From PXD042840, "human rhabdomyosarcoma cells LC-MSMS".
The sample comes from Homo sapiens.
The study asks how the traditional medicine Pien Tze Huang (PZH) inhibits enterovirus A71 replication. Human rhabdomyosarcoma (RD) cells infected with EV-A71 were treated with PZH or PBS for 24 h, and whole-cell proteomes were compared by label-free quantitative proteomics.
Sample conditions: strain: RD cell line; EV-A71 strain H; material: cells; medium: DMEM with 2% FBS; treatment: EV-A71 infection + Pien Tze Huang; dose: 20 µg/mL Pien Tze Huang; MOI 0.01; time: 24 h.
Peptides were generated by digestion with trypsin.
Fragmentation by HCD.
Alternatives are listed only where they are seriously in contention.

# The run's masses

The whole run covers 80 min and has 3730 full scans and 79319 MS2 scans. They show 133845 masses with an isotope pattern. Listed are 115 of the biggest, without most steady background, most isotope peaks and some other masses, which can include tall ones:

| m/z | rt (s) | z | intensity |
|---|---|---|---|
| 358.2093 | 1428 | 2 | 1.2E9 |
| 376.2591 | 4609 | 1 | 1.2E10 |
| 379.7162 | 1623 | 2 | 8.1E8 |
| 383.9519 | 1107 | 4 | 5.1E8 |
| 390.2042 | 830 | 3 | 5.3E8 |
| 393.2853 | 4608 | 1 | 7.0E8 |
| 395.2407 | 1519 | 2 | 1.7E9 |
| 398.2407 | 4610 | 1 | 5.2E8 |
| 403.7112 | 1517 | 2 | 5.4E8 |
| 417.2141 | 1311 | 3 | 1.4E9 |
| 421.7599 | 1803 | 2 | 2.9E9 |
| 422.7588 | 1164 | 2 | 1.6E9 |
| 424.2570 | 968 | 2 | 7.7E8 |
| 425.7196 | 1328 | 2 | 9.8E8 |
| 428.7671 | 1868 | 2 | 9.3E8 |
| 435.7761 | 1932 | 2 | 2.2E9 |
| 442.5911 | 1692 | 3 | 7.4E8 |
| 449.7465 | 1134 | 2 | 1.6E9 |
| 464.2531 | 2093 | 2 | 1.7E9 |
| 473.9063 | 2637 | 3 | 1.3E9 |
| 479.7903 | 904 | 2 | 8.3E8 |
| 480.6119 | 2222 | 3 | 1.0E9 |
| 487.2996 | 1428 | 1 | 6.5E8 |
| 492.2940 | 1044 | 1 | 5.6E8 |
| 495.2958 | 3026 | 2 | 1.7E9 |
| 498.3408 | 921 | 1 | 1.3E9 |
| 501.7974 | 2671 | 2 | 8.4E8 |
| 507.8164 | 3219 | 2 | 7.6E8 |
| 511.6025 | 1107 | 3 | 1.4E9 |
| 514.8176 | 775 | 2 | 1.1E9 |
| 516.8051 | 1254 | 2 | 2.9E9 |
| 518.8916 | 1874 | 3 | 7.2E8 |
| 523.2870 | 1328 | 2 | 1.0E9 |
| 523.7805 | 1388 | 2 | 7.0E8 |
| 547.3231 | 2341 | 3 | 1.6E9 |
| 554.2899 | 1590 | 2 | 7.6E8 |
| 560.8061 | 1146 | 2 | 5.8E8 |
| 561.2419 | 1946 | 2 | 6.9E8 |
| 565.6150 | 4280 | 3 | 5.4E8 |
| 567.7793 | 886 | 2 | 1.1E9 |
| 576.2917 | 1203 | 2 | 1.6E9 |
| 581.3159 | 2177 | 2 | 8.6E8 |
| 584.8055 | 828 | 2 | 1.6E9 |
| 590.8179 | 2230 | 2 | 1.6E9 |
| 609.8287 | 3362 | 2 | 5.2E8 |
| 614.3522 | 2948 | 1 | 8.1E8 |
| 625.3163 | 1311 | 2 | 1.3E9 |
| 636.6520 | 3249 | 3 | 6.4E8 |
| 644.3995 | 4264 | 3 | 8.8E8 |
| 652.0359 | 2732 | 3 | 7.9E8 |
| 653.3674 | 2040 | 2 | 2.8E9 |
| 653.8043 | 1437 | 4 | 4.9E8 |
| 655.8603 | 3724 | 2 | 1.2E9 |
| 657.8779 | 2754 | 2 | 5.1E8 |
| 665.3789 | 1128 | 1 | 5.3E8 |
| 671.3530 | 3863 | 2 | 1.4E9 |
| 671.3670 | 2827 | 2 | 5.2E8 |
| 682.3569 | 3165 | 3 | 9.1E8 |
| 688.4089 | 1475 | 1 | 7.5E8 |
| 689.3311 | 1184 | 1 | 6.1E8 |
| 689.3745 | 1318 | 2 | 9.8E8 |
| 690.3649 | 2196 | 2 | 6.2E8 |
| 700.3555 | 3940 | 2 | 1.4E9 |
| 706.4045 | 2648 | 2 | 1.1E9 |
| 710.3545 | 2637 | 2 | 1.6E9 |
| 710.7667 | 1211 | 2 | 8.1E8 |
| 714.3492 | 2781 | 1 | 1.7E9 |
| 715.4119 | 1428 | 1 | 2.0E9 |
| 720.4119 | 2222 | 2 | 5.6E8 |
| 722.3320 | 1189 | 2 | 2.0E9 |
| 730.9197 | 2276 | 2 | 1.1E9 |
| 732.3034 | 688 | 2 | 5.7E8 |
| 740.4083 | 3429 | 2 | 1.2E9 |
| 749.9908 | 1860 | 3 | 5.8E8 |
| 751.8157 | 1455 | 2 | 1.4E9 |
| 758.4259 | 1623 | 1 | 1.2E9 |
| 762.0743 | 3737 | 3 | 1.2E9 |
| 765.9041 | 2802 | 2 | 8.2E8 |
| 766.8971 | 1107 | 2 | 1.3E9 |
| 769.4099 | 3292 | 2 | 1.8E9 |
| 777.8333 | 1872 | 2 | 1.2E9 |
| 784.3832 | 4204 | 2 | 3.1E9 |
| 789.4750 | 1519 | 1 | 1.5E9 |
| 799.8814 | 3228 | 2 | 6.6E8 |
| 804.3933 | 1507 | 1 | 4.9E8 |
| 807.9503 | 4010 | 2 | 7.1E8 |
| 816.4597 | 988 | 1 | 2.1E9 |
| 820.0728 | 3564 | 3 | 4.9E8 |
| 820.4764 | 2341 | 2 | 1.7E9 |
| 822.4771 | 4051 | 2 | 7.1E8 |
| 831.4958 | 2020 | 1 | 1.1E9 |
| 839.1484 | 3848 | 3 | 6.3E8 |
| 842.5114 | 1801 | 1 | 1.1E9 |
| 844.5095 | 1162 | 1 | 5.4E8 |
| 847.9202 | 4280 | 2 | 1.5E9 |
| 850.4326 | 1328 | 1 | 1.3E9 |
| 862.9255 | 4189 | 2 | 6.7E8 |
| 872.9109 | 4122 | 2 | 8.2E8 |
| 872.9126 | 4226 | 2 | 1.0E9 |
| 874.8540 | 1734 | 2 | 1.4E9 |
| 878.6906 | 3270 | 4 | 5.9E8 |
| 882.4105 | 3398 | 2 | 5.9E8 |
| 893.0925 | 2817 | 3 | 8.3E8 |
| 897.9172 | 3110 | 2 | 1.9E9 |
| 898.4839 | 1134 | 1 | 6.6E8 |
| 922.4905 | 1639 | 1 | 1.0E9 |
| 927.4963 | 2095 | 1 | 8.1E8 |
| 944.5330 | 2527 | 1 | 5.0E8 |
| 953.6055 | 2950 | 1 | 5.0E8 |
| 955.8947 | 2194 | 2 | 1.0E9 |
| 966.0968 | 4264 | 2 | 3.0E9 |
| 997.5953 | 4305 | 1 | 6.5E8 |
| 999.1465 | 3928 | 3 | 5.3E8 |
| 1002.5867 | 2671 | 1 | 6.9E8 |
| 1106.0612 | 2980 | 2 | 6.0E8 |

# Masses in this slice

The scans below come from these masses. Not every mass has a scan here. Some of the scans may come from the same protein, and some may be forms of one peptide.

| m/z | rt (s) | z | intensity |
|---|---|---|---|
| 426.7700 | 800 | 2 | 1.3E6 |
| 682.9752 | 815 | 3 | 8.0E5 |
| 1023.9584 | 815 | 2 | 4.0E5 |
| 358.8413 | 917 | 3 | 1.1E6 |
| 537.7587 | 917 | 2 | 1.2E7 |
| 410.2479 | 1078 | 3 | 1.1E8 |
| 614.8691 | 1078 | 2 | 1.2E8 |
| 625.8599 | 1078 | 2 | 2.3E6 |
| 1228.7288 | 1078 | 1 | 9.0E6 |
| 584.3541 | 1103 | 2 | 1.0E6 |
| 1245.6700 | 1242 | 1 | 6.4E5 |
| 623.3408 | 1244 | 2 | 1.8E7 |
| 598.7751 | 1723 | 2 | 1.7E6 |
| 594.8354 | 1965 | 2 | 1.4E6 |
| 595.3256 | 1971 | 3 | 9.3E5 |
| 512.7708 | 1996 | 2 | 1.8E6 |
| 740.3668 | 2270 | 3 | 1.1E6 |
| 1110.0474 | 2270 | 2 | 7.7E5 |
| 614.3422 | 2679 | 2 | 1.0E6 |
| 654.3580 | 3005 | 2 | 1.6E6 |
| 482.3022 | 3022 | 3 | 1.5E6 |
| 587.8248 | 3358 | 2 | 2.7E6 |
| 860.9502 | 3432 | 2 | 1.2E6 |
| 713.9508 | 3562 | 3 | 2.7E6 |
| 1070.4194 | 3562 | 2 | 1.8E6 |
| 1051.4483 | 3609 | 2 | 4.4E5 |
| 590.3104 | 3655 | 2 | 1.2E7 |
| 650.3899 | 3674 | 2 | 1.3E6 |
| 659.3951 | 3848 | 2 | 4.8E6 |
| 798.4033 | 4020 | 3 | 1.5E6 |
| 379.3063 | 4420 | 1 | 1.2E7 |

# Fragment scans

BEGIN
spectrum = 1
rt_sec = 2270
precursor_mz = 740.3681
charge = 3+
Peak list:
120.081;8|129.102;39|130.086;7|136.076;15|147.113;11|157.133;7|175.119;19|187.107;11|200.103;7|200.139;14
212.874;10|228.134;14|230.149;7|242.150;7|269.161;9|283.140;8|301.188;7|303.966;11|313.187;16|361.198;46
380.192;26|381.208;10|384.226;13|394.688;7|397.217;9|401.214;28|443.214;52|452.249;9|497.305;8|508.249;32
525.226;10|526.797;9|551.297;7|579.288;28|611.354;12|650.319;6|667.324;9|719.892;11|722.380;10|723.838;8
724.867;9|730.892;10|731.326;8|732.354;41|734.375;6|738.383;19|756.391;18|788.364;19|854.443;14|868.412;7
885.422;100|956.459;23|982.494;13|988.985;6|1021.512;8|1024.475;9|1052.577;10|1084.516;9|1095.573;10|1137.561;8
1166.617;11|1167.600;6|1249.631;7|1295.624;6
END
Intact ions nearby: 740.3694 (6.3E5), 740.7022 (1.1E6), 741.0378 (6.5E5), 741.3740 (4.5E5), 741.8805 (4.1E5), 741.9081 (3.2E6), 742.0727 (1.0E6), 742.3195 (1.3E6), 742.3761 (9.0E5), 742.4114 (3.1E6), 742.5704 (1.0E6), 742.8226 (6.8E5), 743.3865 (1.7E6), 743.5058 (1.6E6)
Candidate sequences:
  QVLGAESAPPGQQAPPNTDWR, 90%
Fragment annotation: 885.422 (y7), 443.214 (y7++), 361.198 (y2), 732.354 (y13++), 508.249 (int PPGQQ), 579.288 (int PPGQQA), 380.192 (int PPGQ), 956.459 (y8), 175.119 (y1), 738.383 (b8-H2O), 788.364 (y6), 756.391 (b8), 200.139 (a2), 228.134 (b2), 1084.516 (y9), 452.249 (b5-NH3), 723.838 (y13-NH3++), 283.140 (int PGQ), 200.103 (int QA), 242.150 (int LGA), 394.688 (y6++)

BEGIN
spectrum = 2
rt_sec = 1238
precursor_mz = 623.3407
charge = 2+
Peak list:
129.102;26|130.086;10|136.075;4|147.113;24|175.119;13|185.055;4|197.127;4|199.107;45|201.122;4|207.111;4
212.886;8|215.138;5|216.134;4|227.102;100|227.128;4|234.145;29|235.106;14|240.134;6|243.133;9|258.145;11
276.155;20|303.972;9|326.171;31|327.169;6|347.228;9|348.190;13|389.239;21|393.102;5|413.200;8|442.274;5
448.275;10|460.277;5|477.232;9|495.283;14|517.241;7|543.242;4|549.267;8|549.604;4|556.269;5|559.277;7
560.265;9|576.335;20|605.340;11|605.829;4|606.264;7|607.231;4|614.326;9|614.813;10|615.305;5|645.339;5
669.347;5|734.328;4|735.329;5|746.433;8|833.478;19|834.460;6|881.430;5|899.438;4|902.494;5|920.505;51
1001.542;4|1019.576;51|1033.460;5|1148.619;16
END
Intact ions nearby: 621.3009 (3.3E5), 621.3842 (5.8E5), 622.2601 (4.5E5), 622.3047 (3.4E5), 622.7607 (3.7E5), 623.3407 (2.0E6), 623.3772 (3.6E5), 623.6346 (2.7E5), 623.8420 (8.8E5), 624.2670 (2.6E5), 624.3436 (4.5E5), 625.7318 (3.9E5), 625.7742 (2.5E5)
Candidate sequences:
  PEVSSK(ac)GATISK, 99%
Fragment annotation: 227.102 (b2), 920.505 (y9), 1019.576 (y10), 199.107 (a2), 326.171 (b3), 234.145 (y2), 129.102 (y1-H2O), 147.113 (y1), 576.335 (y6), 833.478 (y8), 1148.619 (y11), 258.145 (int SK(ac)), 130.086 (y1-NH3), 448.275 (y4), 614.326 (precursor-H2O++), 347.228 (y3), 413.200 (b4), 746.433 (y7), 240.134 (int SK(ac)-H2O), 881.430 (b9-H2O), 215.138 (int TI), 902.494 (y9-H2O), 216.134 (y2-H2O), 899.438 (b9), 197.127 (int TI-H2O), 201.122 (int IS)

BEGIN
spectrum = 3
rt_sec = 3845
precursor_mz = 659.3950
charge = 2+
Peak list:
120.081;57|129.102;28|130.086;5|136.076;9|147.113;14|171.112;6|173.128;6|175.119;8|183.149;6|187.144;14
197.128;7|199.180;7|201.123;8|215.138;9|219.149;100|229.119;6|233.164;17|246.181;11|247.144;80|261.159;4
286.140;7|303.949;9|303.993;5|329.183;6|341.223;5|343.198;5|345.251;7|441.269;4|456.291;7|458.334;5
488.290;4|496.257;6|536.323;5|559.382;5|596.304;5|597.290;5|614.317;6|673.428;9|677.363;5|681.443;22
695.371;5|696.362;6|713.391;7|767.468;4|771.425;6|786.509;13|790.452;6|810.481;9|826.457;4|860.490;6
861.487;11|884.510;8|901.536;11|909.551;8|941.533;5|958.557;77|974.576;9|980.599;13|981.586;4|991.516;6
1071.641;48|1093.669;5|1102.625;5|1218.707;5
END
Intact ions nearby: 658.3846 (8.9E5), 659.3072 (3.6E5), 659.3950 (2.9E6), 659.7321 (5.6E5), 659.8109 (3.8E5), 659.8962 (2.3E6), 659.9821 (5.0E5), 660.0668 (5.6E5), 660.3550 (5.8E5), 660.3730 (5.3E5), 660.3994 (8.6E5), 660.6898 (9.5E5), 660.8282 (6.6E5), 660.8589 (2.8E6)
Candidate sequences:
  VFIGN(deam)LNTLVVK, 98%
Fragment annotation: 219.149 (a2), 247.144 (b2), 958.557 (y9), 120.081 (immonium F), 1071.641 (y10), 129.102 (y1-H2O), 233.164 (int FI-CO), 187.144 (int TL-CO), 147.113 (y1), 786.509 (y7), 246.181 (y2), 901.536 (y8), 215.138 (int TL), 673.428 (y6), 884.510 (y8-NH3), 201.123 (int N(deam)L-CO), 197.128 (int TL-H2O), 286.140 (int IGN(deam)), 345.251 (y3), 229.119 (int N(deam)L), 171.112 (int IG), 329.183 (int LNT), 1218.707 (y11), 536.323 (y10++), 941.533 (y9-NH3), 458.334 (y4), 130.086 (y1-NH3), 559.382 (y5), 261.159 (int FI)

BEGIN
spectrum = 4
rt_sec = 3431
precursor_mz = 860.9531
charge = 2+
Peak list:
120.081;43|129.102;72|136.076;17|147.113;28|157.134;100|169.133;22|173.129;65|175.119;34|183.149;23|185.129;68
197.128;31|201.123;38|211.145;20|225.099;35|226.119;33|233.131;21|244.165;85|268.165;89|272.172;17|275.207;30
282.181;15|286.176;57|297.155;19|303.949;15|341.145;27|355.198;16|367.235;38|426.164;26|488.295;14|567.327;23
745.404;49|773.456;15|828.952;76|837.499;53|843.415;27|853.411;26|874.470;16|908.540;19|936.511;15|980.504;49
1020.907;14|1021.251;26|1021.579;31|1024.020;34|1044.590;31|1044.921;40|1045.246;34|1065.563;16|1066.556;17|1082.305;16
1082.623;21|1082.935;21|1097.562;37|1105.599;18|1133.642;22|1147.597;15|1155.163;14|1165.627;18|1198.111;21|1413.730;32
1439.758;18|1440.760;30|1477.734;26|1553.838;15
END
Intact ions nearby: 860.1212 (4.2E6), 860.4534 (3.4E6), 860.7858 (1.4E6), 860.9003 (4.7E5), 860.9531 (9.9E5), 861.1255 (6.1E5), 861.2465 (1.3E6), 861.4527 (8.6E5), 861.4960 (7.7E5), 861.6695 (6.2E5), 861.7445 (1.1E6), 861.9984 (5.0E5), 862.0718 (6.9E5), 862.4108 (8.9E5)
Candidate sequences: no reliable match

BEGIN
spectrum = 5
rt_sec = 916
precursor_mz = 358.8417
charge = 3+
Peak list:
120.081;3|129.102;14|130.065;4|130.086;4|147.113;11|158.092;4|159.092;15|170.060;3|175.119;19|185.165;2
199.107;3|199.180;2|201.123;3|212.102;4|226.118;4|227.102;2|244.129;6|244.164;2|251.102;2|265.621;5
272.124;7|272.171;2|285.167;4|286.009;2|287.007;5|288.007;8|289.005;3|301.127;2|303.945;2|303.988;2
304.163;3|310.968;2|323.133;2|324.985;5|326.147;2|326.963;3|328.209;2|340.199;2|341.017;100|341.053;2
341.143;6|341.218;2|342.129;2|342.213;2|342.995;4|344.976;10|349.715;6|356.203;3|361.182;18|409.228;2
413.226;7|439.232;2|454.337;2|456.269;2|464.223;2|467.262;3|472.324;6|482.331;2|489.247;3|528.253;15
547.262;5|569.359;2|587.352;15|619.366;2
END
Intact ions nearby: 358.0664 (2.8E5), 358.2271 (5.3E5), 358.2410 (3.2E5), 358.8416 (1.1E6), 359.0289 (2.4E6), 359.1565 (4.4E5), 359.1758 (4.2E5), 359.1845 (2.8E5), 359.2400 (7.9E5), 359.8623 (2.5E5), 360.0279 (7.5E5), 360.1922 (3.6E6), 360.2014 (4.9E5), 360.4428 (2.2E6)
Candidate sequences:
  RGAAGDWGER, 99%
Fragment annotation: 175.119 (y1), 361.182 (y3), 159.092 (immonium W), 528.253 (b6), 413.226 (b5), 547.262 (y4), 265.621 (y4-NH3++), 285.167 (b3), 158.092 (y1-NH3), 356.203 (b4), 304.163 (y2), 328.209 (a4), 323.133 (y5-NH3++)

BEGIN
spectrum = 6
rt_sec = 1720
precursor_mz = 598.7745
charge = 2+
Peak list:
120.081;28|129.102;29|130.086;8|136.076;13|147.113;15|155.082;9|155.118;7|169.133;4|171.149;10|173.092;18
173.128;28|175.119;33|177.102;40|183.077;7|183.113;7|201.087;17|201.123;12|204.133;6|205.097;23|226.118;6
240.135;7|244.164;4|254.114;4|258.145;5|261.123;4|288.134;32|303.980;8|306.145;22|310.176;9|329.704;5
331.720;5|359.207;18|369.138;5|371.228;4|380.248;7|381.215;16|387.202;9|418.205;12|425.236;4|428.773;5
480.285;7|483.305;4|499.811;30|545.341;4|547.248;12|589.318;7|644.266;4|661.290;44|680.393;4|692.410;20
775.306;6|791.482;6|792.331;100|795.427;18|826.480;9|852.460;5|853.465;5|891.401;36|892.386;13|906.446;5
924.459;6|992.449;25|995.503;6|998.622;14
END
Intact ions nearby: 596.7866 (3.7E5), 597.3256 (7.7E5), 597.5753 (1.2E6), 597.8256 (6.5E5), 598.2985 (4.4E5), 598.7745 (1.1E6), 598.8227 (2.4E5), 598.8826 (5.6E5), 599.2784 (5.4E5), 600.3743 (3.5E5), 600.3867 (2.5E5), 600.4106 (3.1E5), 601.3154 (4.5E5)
Candidate sequences:
  GFTVMNENER, 99%
Fragment annotation: 792.331 (y6), 661.290 (y5), 177.102 (a2), 891.401 (y7), 175.119 (y1), 288.134 (b3-H2O), 173.128 (int TV-CO), 120.081 (immonium F), 992.449 (y8), 205.097 (b2), 306.145 (b3), 201.123 (int TV), 547.248 (y4), 418.205 (y3), 387.202 (b4-H2O), 183.113 (int TV-H2O), 775.306 (y6-NH3), 644.266 (y5-NH3)

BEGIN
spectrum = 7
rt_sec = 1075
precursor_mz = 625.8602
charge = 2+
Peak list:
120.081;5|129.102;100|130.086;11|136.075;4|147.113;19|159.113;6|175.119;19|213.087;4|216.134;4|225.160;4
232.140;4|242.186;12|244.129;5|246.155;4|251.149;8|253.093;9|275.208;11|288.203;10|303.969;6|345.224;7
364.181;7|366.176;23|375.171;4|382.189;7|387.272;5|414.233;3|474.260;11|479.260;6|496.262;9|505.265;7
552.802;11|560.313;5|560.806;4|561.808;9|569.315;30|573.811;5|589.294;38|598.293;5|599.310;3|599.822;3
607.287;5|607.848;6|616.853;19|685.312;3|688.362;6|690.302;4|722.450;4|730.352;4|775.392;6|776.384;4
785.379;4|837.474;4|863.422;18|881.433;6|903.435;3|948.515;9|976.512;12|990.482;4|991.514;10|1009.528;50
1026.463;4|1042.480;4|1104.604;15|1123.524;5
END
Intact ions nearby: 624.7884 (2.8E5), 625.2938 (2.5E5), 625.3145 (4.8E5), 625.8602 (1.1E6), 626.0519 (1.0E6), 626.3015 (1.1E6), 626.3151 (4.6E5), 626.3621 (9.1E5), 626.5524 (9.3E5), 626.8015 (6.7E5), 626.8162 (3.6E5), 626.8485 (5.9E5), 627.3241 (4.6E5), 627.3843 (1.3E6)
Candidate sequences:
  LKGDDLQAIKK and a sodium ion in place of a proton (+21.982 Da), position not fixed by the fragments, 90%
Fragment annotation: 129.102 (y1-H2O), 1009.528 (y9), 569.315 (y10++), 616.853 (precursor-H2O++), 147.113 (y1), 863.422 (b8), 1104.604 (b10), 242.186 (b2), 976.512 (b9), 275.208 (y2), 130.086 (y1-NH3), 552.802 (b10++), 991.514 (y9-H2O), 496.262 (y9-H2O++), 948.515 (a9), 505.265 (y9++), 560.313 (y10-H2O++), 560.806 (y10-NH3++), 837.474 (y7), 225.160 (b2-NH3), 414.233 (b4)

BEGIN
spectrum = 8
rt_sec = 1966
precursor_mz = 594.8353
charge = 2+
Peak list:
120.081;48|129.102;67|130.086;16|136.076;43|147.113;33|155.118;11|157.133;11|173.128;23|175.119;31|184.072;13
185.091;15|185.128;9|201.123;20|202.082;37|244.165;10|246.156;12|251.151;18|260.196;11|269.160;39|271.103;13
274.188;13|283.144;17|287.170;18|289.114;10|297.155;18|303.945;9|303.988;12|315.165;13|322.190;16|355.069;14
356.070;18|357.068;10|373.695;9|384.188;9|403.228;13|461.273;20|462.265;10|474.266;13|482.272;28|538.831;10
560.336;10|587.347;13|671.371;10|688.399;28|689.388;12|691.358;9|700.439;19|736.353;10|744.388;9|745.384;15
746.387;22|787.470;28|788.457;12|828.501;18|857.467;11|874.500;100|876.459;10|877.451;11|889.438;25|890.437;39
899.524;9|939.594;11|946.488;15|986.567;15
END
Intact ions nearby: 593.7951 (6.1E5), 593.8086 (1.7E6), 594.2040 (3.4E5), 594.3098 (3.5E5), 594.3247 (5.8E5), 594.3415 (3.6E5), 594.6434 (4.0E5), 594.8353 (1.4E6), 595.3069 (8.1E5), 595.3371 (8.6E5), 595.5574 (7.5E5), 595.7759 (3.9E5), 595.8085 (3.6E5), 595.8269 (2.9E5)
Candidate sequences:
  GGSISVQVNSIK, 99%
Fragment annotation: 874.500 (y8), 129.102 (y1-H2O), 202.082 (b3), 147.113 (y1), 688.399 (y6), 787.470 (y7), 461.273 (y4), 297.155 (b4-H2O), 287.170 (a4), 130.086 (y1-NH3), 184.072 (b3-H2O), 315.165 (b4), 260.196 (y2), 857.467 (y8-NH3), 560.336 (y5), 671.371 (y6-NH3), 384.188 (b5-H2O)

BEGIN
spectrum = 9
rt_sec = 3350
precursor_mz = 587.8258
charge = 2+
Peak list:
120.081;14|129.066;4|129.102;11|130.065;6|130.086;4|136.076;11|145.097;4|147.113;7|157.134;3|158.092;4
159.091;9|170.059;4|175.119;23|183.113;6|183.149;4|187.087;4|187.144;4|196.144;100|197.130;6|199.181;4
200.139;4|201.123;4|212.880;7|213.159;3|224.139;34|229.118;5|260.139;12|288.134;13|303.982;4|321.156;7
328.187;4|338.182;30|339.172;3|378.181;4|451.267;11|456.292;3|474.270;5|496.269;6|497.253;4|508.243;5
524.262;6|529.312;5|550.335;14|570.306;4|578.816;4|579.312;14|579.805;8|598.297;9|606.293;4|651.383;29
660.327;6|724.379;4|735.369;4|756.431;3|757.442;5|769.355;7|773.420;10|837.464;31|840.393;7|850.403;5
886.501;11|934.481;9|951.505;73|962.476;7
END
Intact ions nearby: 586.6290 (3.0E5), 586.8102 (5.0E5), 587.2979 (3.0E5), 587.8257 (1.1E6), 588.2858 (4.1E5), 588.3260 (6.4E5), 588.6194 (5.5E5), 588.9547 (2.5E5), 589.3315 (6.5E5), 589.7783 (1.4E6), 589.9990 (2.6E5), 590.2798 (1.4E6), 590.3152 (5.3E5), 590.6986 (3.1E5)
Candidate sequences: unassigned

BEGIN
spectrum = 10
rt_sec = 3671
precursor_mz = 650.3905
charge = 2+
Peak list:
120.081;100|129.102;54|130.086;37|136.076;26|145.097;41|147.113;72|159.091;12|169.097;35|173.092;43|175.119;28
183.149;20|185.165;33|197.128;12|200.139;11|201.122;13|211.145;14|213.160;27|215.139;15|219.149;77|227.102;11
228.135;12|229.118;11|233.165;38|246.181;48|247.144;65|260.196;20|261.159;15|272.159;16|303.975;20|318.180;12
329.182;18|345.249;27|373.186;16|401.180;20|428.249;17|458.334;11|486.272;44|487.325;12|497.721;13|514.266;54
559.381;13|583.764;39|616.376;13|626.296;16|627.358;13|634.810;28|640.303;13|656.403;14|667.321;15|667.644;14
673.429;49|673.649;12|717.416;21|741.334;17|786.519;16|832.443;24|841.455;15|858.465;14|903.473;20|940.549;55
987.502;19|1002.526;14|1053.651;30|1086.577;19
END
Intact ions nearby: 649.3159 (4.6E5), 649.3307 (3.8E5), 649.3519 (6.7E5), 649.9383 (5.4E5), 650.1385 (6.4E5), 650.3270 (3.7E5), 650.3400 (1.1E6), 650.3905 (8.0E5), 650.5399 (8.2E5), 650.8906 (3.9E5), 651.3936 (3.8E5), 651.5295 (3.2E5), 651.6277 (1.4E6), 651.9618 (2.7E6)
Relative to scan 3, this peptide measures about 18.01 Da lighter. Recurring here: that scan's b2, y1, y2, y3, y4, y5 and y6. Moved by the same mass: that scan's y9 to 940.549.
Candidate sequences:
  VFIGN(-nh3)LNTLVVK, 70%
Fragment annotation: 120.081 (immonium F), 219.149 (a2), 147.113 (y1), 247.144 (b2), 940.549 (y9), 514.266 (b5), 129.102 (y1-H2O), 673.429 (y6), 246.181 (y2), 486.272 (a5), 130.086 (y1-NH3), 345.249 (y3), 329.182 (int LNT), 428.249 (int NTLV), 656.403 (y6-NH3), 559.381 (y5), 318.180 (int FIG), 458.334 (y4)

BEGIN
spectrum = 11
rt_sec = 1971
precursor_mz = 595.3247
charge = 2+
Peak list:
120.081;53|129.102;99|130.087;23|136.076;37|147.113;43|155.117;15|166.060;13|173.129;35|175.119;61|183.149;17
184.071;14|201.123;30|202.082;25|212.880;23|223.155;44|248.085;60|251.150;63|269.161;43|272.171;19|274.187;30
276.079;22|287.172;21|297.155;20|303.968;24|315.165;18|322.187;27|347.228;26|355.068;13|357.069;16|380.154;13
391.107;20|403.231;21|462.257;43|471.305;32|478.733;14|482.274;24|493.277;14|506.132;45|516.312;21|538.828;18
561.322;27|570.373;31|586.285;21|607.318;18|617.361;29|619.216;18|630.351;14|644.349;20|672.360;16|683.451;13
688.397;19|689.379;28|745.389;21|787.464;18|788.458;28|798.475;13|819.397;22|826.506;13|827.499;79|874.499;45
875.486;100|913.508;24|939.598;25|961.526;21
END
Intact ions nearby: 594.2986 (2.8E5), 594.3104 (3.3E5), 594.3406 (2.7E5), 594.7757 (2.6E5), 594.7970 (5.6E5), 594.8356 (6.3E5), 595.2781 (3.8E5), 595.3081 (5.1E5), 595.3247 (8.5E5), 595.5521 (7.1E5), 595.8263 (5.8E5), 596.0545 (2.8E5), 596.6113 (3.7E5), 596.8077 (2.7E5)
Relative to scan 8, the neutral mass is about 0.98 Da heavier. The peaks in common include that scan's b3, b4 and y1. Moved by the same mass: that scan's y4 to 462.257, y5 to 561.322, y6 to 689.379, y7 to 788.458, y8 to 875.486.
Candidate sequences:
  GGSISVQVN(deam)SIK, 99%
Fragment annotation: 875.486 (y8), 129.102 (y1-H2O), 147.113 (y1), 462.257 (y4), 788.458 (y7), 689.379 (y6), 561.322 (y5), 347.228 (y3), 202.082 (b3), 130.087 (y1-NH3), 287.172 (a4), 297.155 (b4-H2O), 315.165 (b4), 672.360 (y6-NH3), 184.071 (b3-H2O)

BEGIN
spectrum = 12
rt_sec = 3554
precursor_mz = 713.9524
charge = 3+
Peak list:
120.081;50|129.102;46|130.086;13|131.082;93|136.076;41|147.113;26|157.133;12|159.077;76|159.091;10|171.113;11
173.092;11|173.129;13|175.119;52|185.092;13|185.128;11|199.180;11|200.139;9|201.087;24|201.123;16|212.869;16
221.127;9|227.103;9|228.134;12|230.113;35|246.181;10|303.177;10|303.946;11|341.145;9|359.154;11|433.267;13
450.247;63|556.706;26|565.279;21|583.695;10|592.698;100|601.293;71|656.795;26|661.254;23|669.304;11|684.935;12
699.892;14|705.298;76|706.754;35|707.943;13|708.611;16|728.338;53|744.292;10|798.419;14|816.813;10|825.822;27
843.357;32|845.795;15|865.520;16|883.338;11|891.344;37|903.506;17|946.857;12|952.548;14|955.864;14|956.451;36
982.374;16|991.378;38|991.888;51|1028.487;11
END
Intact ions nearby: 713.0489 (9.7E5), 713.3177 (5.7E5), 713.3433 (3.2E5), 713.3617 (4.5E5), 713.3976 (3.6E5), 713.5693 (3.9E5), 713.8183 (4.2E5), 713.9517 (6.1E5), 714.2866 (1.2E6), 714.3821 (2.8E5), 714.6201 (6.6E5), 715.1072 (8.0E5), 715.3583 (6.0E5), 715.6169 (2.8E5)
Candidate sequences:
  SAAEMYGSSFDLDYDFQR and a potassium ion in place of a proton (+37.956 Da), position not fixed by the fragments, 90%
Fragment annotation: 131.082 (a2), 159.077 (b2), 450.247 (y3), 728.338 (y5), 175.119 (y1), 120.081 (immonium F), 136.076 (immonium Y), 991.378 (y16++), 891.344 (y14++), 956.451 (y7), 230.113 (b3), 843.357 (y6), 825.822 (y13++), 201.087 (int AE), 565.279 (y4), 982.374 (y16-H2O++), 955.864 (y15++), 707.943 (precursor-H2O+++), 946.857 (y15-H2O++), 684.935 (y17+++), 359.154 (b4), 173.092 (int AE-CO), 744.292 (y12++), 816.813 (y13-H2O++), 303.177 (y2), 341.145 (b4-H2O)

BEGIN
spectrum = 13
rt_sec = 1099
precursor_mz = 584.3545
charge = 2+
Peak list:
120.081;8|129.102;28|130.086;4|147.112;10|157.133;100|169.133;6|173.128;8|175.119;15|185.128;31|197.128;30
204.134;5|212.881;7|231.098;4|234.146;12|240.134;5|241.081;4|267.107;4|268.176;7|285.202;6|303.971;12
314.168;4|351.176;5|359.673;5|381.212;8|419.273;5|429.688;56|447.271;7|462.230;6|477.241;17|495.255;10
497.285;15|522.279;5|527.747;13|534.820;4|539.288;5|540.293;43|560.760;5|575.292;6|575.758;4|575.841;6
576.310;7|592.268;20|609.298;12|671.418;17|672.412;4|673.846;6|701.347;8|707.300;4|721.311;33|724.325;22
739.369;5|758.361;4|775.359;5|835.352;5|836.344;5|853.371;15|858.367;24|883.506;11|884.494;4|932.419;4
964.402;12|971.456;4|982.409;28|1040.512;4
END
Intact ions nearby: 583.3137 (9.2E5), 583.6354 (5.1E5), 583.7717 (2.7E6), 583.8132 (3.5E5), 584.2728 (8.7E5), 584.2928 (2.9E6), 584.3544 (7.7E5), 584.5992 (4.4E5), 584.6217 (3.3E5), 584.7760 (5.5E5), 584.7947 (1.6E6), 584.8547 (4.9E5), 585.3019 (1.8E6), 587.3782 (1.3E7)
Candidate sequences:
  KRPN(deam)NLVIGR, 35%
Fragment annotation: 671.418 (y6), 497.285 (b4), 175.119 (y1), 883.506 (y8), 268.176 (b2-NH3), 575.841 (precursor-NH3++), 285.202 (b2)

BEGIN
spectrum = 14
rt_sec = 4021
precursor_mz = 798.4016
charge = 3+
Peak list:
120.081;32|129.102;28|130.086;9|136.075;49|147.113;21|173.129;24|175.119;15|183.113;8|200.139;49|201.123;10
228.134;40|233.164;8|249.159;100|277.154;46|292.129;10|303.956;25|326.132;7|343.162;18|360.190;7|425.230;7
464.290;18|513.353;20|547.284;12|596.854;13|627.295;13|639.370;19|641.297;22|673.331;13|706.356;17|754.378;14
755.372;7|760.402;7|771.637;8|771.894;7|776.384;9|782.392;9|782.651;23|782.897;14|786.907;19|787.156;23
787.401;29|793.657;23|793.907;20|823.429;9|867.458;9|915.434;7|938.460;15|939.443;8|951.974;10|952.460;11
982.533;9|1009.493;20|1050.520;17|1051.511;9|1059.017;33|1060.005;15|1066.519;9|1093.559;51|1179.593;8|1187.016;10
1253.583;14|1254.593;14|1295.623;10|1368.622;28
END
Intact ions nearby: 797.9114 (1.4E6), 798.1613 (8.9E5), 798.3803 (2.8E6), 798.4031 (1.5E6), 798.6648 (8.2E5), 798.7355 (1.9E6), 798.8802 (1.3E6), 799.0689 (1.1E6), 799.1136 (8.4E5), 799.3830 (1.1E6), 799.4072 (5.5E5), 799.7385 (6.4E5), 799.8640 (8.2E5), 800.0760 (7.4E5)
Candidate sequences:
  YIVNGSHEAN(deam)KLQDMLDGFIK, 65%
  YIVN(deam)GSHEANKLQDMLDGFIK, 30%
Same sequence; the site is what is uncertain.
Fragment annotation for the first candidate: 249.159 (a2), 136.075 (immonium Y), 277.154 (b2), 1059.017 (y19++), 120.081 (immonium F), 129.102 (y1-H2O), 147.113 (y1), 1009.493 (y18++), 464.290 (y4), 938.460 (y8), 547.284 (b5), 952.460 (y17++), 1066.519 (y9), 823.429 (y7), 130.086 (y1-NH3), 1179.593 (y10), 915.434 (y16-NH3++)

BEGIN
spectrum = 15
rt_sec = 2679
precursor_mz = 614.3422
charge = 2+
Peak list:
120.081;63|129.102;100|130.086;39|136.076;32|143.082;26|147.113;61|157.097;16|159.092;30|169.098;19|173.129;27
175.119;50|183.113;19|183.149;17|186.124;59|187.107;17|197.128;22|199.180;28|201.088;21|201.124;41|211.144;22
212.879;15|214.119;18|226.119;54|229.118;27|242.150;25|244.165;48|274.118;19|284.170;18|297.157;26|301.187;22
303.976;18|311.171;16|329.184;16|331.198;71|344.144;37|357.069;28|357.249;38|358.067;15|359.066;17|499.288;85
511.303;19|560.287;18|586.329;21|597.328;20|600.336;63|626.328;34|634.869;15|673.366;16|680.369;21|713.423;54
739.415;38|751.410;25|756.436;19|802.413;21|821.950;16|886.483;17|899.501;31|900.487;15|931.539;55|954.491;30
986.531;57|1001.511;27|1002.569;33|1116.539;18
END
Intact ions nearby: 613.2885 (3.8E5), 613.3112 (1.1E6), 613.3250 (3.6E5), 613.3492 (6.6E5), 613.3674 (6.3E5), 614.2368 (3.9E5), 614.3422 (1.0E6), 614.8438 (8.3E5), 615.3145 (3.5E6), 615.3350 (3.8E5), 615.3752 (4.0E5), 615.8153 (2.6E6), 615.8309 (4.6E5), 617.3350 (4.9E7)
Candidate sequences:
  AAVSWLTPAPSK, 99%
Fragment annotation: 129.102 (y1-H2O), 499.288 (y5), 331.198 (y3), 600.336 (y6), 147.113 (y1), 986.531 (y9), 713.423 (y7), 130.086 (y1-NH3), 899.501 (y8), 159.092 (immonium W), 143.082 (b2), 242.150 (b3), 301.187 (a4), 329.184 (b4), 311.171 (b4-H2O)

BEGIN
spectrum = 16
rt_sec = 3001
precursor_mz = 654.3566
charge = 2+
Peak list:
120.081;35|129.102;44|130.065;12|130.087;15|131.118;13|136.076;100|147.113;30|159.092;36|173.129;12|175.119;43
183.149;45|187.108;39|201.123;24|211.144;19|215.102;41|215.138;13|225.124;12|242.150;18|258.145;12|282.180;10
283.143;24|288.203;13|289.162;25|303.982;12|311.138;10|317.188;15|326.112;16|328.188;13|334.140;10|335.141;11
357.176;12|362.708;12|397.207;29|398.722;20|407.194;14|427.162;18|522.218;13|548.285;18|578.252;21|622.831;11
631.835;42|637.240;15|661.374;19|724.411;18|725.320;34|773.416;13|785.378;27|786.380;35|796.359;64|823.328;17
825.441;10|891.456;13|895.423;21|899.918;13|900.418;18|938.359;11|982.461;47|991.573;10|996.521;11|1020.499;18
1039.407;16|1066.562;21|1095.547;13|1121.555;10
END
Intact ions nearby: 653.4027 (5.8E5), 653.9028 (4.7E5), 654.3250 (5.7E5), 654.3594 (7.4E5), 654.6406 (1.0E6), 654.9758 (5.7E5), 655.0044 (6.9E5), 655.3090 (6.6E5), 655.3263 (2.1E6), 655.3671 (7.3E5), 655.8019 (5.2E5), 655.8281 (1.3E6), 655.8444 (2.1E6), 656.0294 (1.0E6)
Candidate sequences:
  LQDMLDGFIKK, 90%
Fragment annotation: 129.102 (y1-H2O), 120.081 (immonium F), 147.113 (y1), 1066.562 (y9), 242.150 (b2), 130.087 (y1-NH3), 357.176 (b3), 225.124 (b2-NH3)
Looks chimeric with: DVLSVAFSSDNR, 2+, precursor 655.33. Ions: 175.119 (y1), 215.102 (b2), 289.162 (y2), 328.188 (b3), 578.252 (y5), 725.320 (y6), 796.359 (y7), 895.423 (y8), 982.461 (y9), 1095.547 (y10)

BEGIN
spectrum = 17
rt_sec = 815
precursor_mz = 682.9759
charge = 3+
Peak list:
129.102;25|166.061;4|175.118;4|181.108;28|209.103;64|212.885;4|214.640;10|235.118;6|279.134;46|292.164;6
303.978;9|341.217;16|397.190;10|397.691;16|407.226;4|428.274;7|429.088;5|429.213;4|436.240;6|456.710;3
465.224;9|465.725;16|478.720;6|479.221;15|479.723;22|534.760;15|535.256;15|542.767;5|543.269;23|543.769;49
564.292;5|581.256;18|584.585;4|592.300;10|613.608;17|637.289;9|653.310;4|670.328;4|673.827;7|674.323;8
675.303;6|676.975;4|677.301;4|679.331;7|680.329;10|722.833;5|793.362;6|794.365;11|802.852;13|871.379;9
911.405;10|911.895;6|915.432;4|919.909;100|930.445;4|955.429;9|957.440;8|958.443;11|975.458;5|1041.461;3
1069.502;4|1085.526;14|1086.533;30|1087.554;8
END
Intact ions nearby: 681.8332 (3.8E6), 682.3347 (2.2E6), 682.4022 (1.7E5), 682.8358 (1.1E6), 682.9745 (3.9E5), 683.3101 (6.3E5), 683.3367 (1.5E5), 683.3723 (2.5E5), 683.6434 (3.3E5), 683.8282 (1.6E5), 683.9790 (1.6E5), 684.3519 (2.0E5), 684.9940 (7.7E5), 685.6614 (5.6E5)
Candidate sequences:
  HAPHC(cam)LSEEEGEQDRPR, 99%
Fragment annotation: 919.909 (y15++), 209.103 (b2), 181.108 (a2), 581.256 (y14+++), 613.608 (y15+++), 802.852 (y13++), 214.640 (y3++), 911.405 (y15-NH3++), 871.379 (y14++), 637.289 (y16+++), 955.429 (y16++), 428.274 (y3), 722.833 (y12++), 429.213 (y7++), 677.301 (precursor-NH3+++), 175.118 (y1), 676.975 (precursor-H2O+++)

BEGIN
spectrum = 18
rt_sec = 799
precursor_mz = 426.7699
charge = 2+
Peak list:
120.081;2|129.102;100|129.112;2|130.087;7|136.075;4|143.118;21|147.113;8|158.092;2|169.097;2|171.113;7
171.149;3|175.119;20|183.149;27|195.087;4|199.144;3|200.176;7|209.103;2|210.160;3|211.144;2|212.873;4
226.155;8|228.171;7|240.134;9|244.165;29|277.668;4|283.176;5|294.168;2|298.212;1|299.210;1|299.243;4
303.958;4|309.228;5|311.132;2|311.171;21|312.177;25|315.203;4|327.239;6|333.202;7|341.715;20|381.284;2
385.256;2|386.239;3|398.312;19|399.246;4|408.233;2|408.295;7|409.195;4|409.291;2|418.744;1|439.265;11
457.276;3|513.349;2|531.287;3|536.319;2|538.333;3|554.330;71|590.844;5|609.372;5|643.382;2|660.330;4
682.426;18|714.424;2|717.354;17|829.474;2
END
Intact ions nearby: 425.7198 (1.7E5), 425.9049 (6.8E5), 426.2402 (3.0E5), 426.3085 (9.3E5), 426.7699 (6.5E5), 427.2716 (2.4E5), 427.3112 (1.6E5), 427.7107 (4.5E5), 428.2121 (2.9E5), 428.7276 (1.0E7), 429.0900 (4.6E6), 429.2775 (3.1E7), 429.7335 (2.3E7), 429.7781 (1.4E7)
Candidate sequences:
  AVKPAAAPK, 99%
Fragment annotation: 129.102 (y1-H2O), 554.330 (y6), 244.165 (y2), 311.171 (int PAAA), 143.118 (a2), 341.715 (y7++), 682.426 (y7), 240.134 (int PAA), 147.113 (y1), 226.155 (y2-H2O), 333.202 (y7-NH3++), 171.113 (b2), 130.087 (y1-NH3), 609.372 (b7), 277.668 (y6++), 315.203 (y3), 386.239 (y4), 457.276 (y5), 538.333 (b6), 299.210 (b3)

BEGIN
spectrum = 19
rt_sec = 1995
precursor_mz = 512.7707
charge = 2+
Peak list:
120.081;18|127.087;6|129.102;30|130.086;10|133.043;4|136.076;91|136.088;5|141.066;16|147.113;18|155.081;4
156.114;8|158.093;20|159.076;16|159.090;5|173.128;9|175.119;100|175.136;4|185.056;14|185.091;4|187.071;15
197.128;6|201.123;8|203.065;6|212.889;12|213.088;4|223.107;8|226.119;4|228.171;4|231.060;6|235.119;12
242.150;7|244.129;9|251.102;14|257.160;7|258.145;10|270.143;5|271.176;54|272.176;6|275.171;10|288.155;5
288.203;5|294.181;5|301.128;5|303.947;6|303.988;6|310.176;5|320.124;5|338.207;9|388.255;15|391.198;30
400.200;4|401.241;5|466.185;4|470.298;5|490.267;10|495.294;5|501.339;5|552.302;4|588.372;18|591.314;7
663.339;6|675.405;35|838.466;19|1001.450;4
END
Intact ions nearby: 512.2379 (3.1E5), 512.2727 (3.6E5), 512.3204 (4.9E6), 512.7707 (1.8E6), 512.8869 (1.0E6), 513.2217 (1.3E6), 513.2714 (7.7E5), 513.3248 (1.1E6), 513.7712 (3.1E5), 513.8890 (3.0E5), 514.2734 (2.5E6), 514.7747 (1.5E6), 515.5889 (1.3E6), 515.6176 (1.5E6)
Candidate sequences:
  ADYSSILQK, 99%
Fragment annotation: 136.076 (immonium Y), 675.405 (y6), 129.102 (y1-H2O), 838.466 (y7), 147.113 (y1), 588.372 (y5), 159.076 (a2), 388.255 (y3), 187.071 (b2), 258.145 (y2-NH3), 130.086 (y1-NH3), 275.171 (y2), 338.207 (y6++), 257.160 (y2-H2O), 270.143 (int SSI-H2O), 501.339 (y4), 288.155 (int SSI), 401.241 (int SSIL)

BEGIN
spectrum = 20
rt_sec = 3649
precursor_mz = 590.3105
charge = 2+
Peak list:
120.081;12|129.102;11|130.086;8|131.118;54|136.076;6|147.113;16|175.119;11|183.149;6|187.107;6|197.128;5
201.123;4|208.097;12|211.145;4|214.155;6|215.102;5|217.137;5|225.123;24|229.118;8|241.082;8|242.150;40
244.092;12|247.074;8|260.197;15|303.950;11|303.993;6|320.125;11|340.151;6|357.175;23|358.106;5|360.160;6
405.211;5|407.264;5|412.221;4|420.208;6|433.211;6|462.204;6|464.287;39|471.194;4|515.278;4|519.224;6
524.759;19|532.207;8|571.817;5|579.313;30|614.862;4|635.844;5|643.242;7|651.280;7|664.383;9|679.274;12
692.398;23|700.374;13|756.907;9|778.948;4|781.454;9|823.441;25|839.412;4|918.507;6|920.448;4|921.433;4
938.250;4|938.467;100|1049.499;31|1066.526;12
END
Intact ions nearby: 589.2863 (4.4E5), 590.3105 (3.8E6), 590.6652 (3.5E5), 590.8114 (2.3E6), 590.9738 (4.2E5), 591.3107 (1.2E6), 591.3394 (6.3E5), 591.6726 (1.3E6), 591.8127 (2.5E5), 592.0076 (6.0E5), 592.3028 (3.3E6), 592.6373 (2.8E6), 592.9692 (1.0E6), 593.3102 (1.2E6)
Relative to scan 16, the neutral mass is about 128.09 Da lighter. The peaks in common include that scan's b2, b3 and y1. Moved by the same mass: scan 16's y9 to 938.467 (y8 here).
Candidate sequences:
  LQDMLDGFIK, 99%
Fragment annotation: 938.467 (y8), 242.150 (b2), 464.287 (y4), 1049.499 (y9-NH3), 579.313 (y5), 823.441 (y7), 225.123 (b2-NH3), 357.175 (b3), 692.398 (y6), 524.759 (y9-H2O++), 147.113 (y1), 260.197 (y2), 244.092 (int QD), 120.081 (immonium F), 1066.526 (y9), 129.102 (y1-H2O), 320.125 (int DGF), 130.086 (y1-NH3), 247.074 (int DM), 229.118 (int LD), 360.160 (int DML), 214.155 (a2), 340.151 (b3-NH3), 433.211 (int LDGF), 407.264 (y3), 471.194 (b4-NH3), 412.221 (y7++), 921.433 (y8-NH3), 201.123 (int LD-CO), 920.448 (y8-H2O)

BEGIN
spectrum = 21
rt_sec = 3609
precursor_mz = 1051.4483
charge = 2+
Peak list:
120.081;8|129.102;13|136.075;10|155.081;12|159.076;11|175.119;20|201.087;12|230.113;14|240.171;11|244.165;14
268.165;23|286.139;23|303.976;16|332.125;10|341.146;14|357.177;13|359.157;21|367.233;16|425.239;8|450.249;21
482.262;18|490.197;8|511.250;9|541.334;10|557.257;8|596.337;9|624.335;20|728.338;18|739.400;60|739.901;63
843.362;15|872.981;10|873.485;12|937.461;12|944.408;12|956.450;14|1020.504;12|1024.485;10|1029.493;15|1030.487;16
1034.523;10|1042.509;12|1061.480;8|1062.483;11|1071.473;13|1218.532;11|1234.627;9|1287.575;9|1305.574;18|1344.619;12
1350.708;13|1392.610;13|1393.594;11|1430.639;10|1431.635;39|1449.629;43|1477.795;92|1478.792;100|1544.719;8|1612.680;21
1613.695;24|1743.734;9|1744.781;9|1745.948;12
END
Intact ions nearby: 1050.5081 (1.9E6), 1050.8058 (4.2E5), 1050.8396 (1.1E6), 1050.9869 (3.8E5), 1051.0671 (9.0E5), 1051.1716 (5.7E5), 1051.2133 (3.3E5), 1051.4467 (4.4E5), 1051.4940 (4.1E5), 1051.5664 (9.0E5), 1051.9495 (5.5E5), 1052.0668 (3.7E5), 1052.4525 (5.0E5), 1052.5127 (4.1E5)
Relative to scan 12, this peptide measures about 37.95 Da lighter. Shared peaks include that scan's b2, b3, b4, y1, y3, y5, y6 and y7.
Candidate sequences:
  SAAEMYGSSFDLDYDFQR, 99%
Fragment annotation: 1449.629 (y12), 1431.635 (y12-H2O), 1613.695 (y13 M+1), 450.249 (y3), 1612.680 (y13), 359.157 (b4), 175.119 (y1), 1305.574 (y10), 728.338 (y5), 843.362 (y6), 956.450 (y7), 341.146 (b4-H2O), 230.113 (b3), 1392.610 (y11), 1071.473 (y8), 159.076 (b2), 1218.532 (y9), 332.125 (int AEM), 136.075 (immonium Y), 1287.575 (y10-H2O), 1743.734 (y14), 490.197 (b5), 120.081 (immonium F)
Looks chimeric with: VDAAPGIPPAVESIQDSPLPK, 2+, precursor 1051.07. Ions: 244.165 (y2), 286.139 (b3), 357.177 (b4), 511.250 (b6), 541.334 (y5), 624.335 (b7), 1477.795 (y14)

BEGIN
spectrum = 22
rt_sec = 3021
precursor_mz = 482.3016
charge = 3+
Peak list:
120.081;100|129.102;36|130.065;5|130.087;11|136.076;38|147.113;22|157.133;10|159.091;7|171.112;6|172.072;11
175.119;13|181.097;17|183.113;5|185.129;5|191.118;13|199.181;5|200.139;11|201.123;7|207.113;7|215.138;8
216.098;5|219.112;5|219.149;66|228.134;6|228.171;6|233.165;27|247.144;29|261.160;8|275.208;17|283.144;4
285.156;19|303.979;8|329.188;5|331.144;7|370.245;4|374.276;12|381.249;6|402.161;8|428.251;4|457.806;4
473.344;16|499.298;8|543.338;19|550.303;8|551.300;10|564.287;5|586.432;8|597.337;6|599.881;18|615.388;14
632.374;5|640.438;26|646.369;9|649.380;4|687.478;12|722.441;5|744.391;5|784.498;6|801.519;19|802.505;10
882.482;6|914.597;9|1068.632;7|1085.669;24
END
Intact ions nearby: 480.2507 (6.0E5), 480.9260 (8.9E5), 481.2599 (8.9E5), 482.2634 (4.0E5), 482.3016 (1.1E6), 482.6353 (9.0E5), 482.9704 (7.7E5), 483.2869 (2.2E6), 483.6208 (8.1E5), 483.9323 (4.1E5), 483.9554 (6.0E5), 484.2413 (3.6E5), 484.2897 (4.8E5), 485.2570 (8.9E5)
Relative to scan 3, the neutral mass is about 127.11 Da heavier. The peaks in common include scan 3's b2 and y1. Shifted by that mass, divided by the ion's charge: scan 3's y9 to 1085.669 (y10 here), y10++ to 599.881 (y11++ here).
Candidate sequences:
  VFIGNLNTLVVKK, 99%
Fragment annotation: 120.081 (immonium F), 219.149 (a2), 129.102 (y1-H2O), 247.144 (b2), 233.165 (int FI-CO), 1085.669 (y10), 147.113 (y1), 285.156 (int IGN), 801.519 (y7), 543.338 (y10++), 599.881 (y11++), 275.208 (y2), 473.344 (y4), 374.276 (y3), 687.478 (y6), 200.139 (int NL-CO), 130.087 (y1-NH3), 172.072 (int GN), 914.597 (y8), 586.432 (y5), 215.138 (int TL), 261.160 (int FI), 1068.632 (y10-NH3), 228.171 (int VK), 171.112 (int IG), 784.498 (y7-NH3), 228.134 (int NL), 216.098 (int NT), 428.251 (int NTLV), 457.806 (y8++)

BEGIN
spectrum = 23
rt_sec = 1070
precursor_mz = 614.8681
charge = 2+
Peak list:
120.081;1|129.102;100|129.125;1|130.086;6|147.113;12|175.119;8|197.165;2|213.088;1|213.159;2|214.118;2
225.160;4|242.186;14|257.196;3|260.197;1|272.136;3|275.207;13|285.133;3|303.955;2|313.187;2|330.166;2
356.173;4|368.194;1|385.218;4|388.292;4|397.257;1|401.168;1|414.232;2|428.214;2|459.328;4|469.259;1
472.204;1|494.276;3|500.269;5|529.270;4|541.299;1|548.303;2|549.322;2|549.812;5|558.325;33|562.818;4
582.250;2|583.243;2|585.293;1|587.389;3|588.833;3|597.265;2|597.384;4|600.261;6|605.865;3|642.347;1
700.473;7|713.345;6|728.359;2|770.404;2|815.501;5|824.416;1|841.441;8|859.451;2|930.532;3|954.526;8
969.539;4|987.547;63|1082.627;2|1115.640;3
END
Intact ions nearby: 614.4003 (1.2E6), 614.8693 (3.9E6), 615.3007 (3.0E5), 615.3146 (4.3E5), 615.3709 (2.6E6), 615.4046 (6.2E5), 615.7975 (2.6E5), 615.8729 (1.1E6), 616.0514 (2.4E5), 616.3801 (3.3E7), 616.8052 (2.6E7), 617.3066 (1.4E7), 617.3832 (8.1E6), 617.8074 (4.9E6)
Relative to scan 7, the neutral mass is about 21.98 Da lighter. Recurring here: scan 7's b2, b4, y1 and y2. Moved by the same mass: that scan's b8 to 841.441, b9 to 954.526, b10 to 1082.627, y7 to 815.501, y9 to 987.547.
Candidate sequences:
  LKGDDLQAIKK, 99%
Fragment annotation: 129.102 (y1-H2O), 987.547 (y9), 558.325 (y10++), 242.186 (b2), 275.207 (y2), 147.113 (y1), 841.441 (b8), 954.526 (b9), 700.473 (y6), 130.086 (y1-NH3), 815.501 (y7), 549.812 (y10-NH3++), 459.328 (y4), 969.539 (y9-H2O), 388.292 (y3), 225.160 (b2-NH3), 605.865 (precursor-H2O++), 1115.640 (y10), 494.276 (y9++), 257.196 (y2-H2O), 587.389 (y5), 930.532 (y8), 770.404 (b7), 414.232 (b4), 549.322 (y10-H2O++), 1082.627 (b10), 428.214 (int DLQA), 313.187 (int LQA), 401.168 (int GDDL), 642.347 (b6), 824.416 (b8-NH3), 472.204 (int DDLQ)

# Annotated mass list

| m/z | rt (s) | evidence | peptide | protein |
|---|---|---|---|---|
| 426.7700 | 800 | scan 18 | AVKPAAAPK | NOLC1 |
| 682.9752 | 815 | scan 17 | HAPHC(cam)LSEEEGEQDRPR | DNAJB6 |
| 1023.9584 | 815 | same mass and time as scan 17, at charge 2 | HAPHC(cam)LSEEEGEQDRPR | DNAJB6 |
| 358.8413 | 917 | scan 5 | RGAAGDWGER | NOLC1 |
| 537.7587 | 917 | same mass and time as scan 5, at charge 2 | RGAAGDWGER | NOLC1 |
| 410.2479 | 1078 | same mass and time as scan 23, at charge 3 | LKGDDLQAIKK | HNRNPC |
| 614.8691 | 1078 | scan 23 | LKGDDLQAIKK | HNRNPC |
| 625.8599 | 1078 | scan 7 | LKGDDLQAIKK and a sodium ion in place of a proton (+21.982 Da), position not fixed by the fragments | HNRNPC |
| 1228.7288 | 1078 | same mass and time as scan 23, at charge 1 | LKGDDLQAIKK | HNRNPC |
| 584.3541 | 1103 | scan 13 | KRPN(deam)NLVIGR (only a guess) | RPF2, if the peptide is right |
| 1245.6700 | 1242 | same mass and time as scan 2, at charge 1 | PEVSSK(ac)GATISK | H2BC1 |
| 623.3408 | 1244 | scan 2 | PEVSSK(ac)GATISK | H2BC1 |
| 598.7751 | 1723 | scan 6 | GFTVMNENER | PCYT1A |
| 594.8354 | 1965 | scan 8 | GGSISVQVNSIK | NOLC1 |
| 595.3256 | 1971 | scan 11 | GGSISVQVN(deam)SIK | NOLC1 |
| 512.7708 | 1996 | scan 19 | ADYSSILQK | FNBP1 |
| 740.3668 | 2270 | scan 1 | QVLGAESAPPGQQAPPNTDWR | PCDHGC3 |
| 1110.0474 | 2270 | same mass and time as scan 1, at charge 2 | QVLGAESAPPGQQAPPNTDWR | PCDHGC3 |
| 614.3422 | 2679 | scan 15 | AAVSWLTPAPSK | ISG20L2 |
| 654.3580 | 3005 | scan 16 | LQDMLDGFIKK | EIF5 |
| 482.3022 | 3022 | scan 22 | VFIGNLNTLVVKK | HNRNPC (or a close relative) |
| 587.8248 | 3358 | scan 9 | unassigned | - |
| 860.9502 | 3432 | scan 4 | unassigned | - |
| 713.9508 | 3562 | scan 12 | SAAEMYGSSFDLDYDFQR, carrying a potassium ion in place of a proton (+37.956 Da) at an undetermined site | a variant or close relative of HNRNPC |
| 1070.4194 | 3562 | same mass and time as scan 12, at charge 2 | SAAEMYGSSFDLDYDFQR, carrying a potassium ion in place of a proton (+37.956 Da) at an undetermined site | a variant or close relative of HNRNPC |
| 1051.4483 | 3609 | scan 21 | SAAEMYGSSFDLDYDFQR | a variant or close relative of HNRNPC |
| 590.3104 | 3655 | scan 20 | LQDMLDGFIK | EIF5 |
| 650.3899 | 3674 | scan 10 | VFIGN(-nh3)LNTLVVK (uncertain) | HNRNPC (or a close relative), if the peptide is right |
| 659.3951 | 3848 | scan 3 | VFIGN(deam)LNTLVVK | HNRNPC (or a close relative) |
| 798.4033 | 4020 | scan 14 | YIVNGSHEAN(deam)KLQDMLDGFIK (site uncertain) | EIF5 |
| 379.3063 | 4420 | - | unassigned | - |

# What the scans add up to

- Scans 3, 7, 12, 21, 22 and 23: 4 peptides of Heterogeneous nuclear ribonucleoproteins C1/C2 (HNRNPC, P07910) or of its close relatives. Scan 10 may belong here too.
- Scans 5, 8, 11 and 18: 3 peptides of Nucleolar and coiled-body phosphoprotein 1 (NOLC1, Q14978). These scans cover residues 399-407, 648-657 and 684-695 of its 699 residues.
- Scans 14, 16 and 20: 3 peptides of Eukaryotic translation initiation factor 5 (EIF5, P55010). These scans cover residues 74-95 of its 431 residues.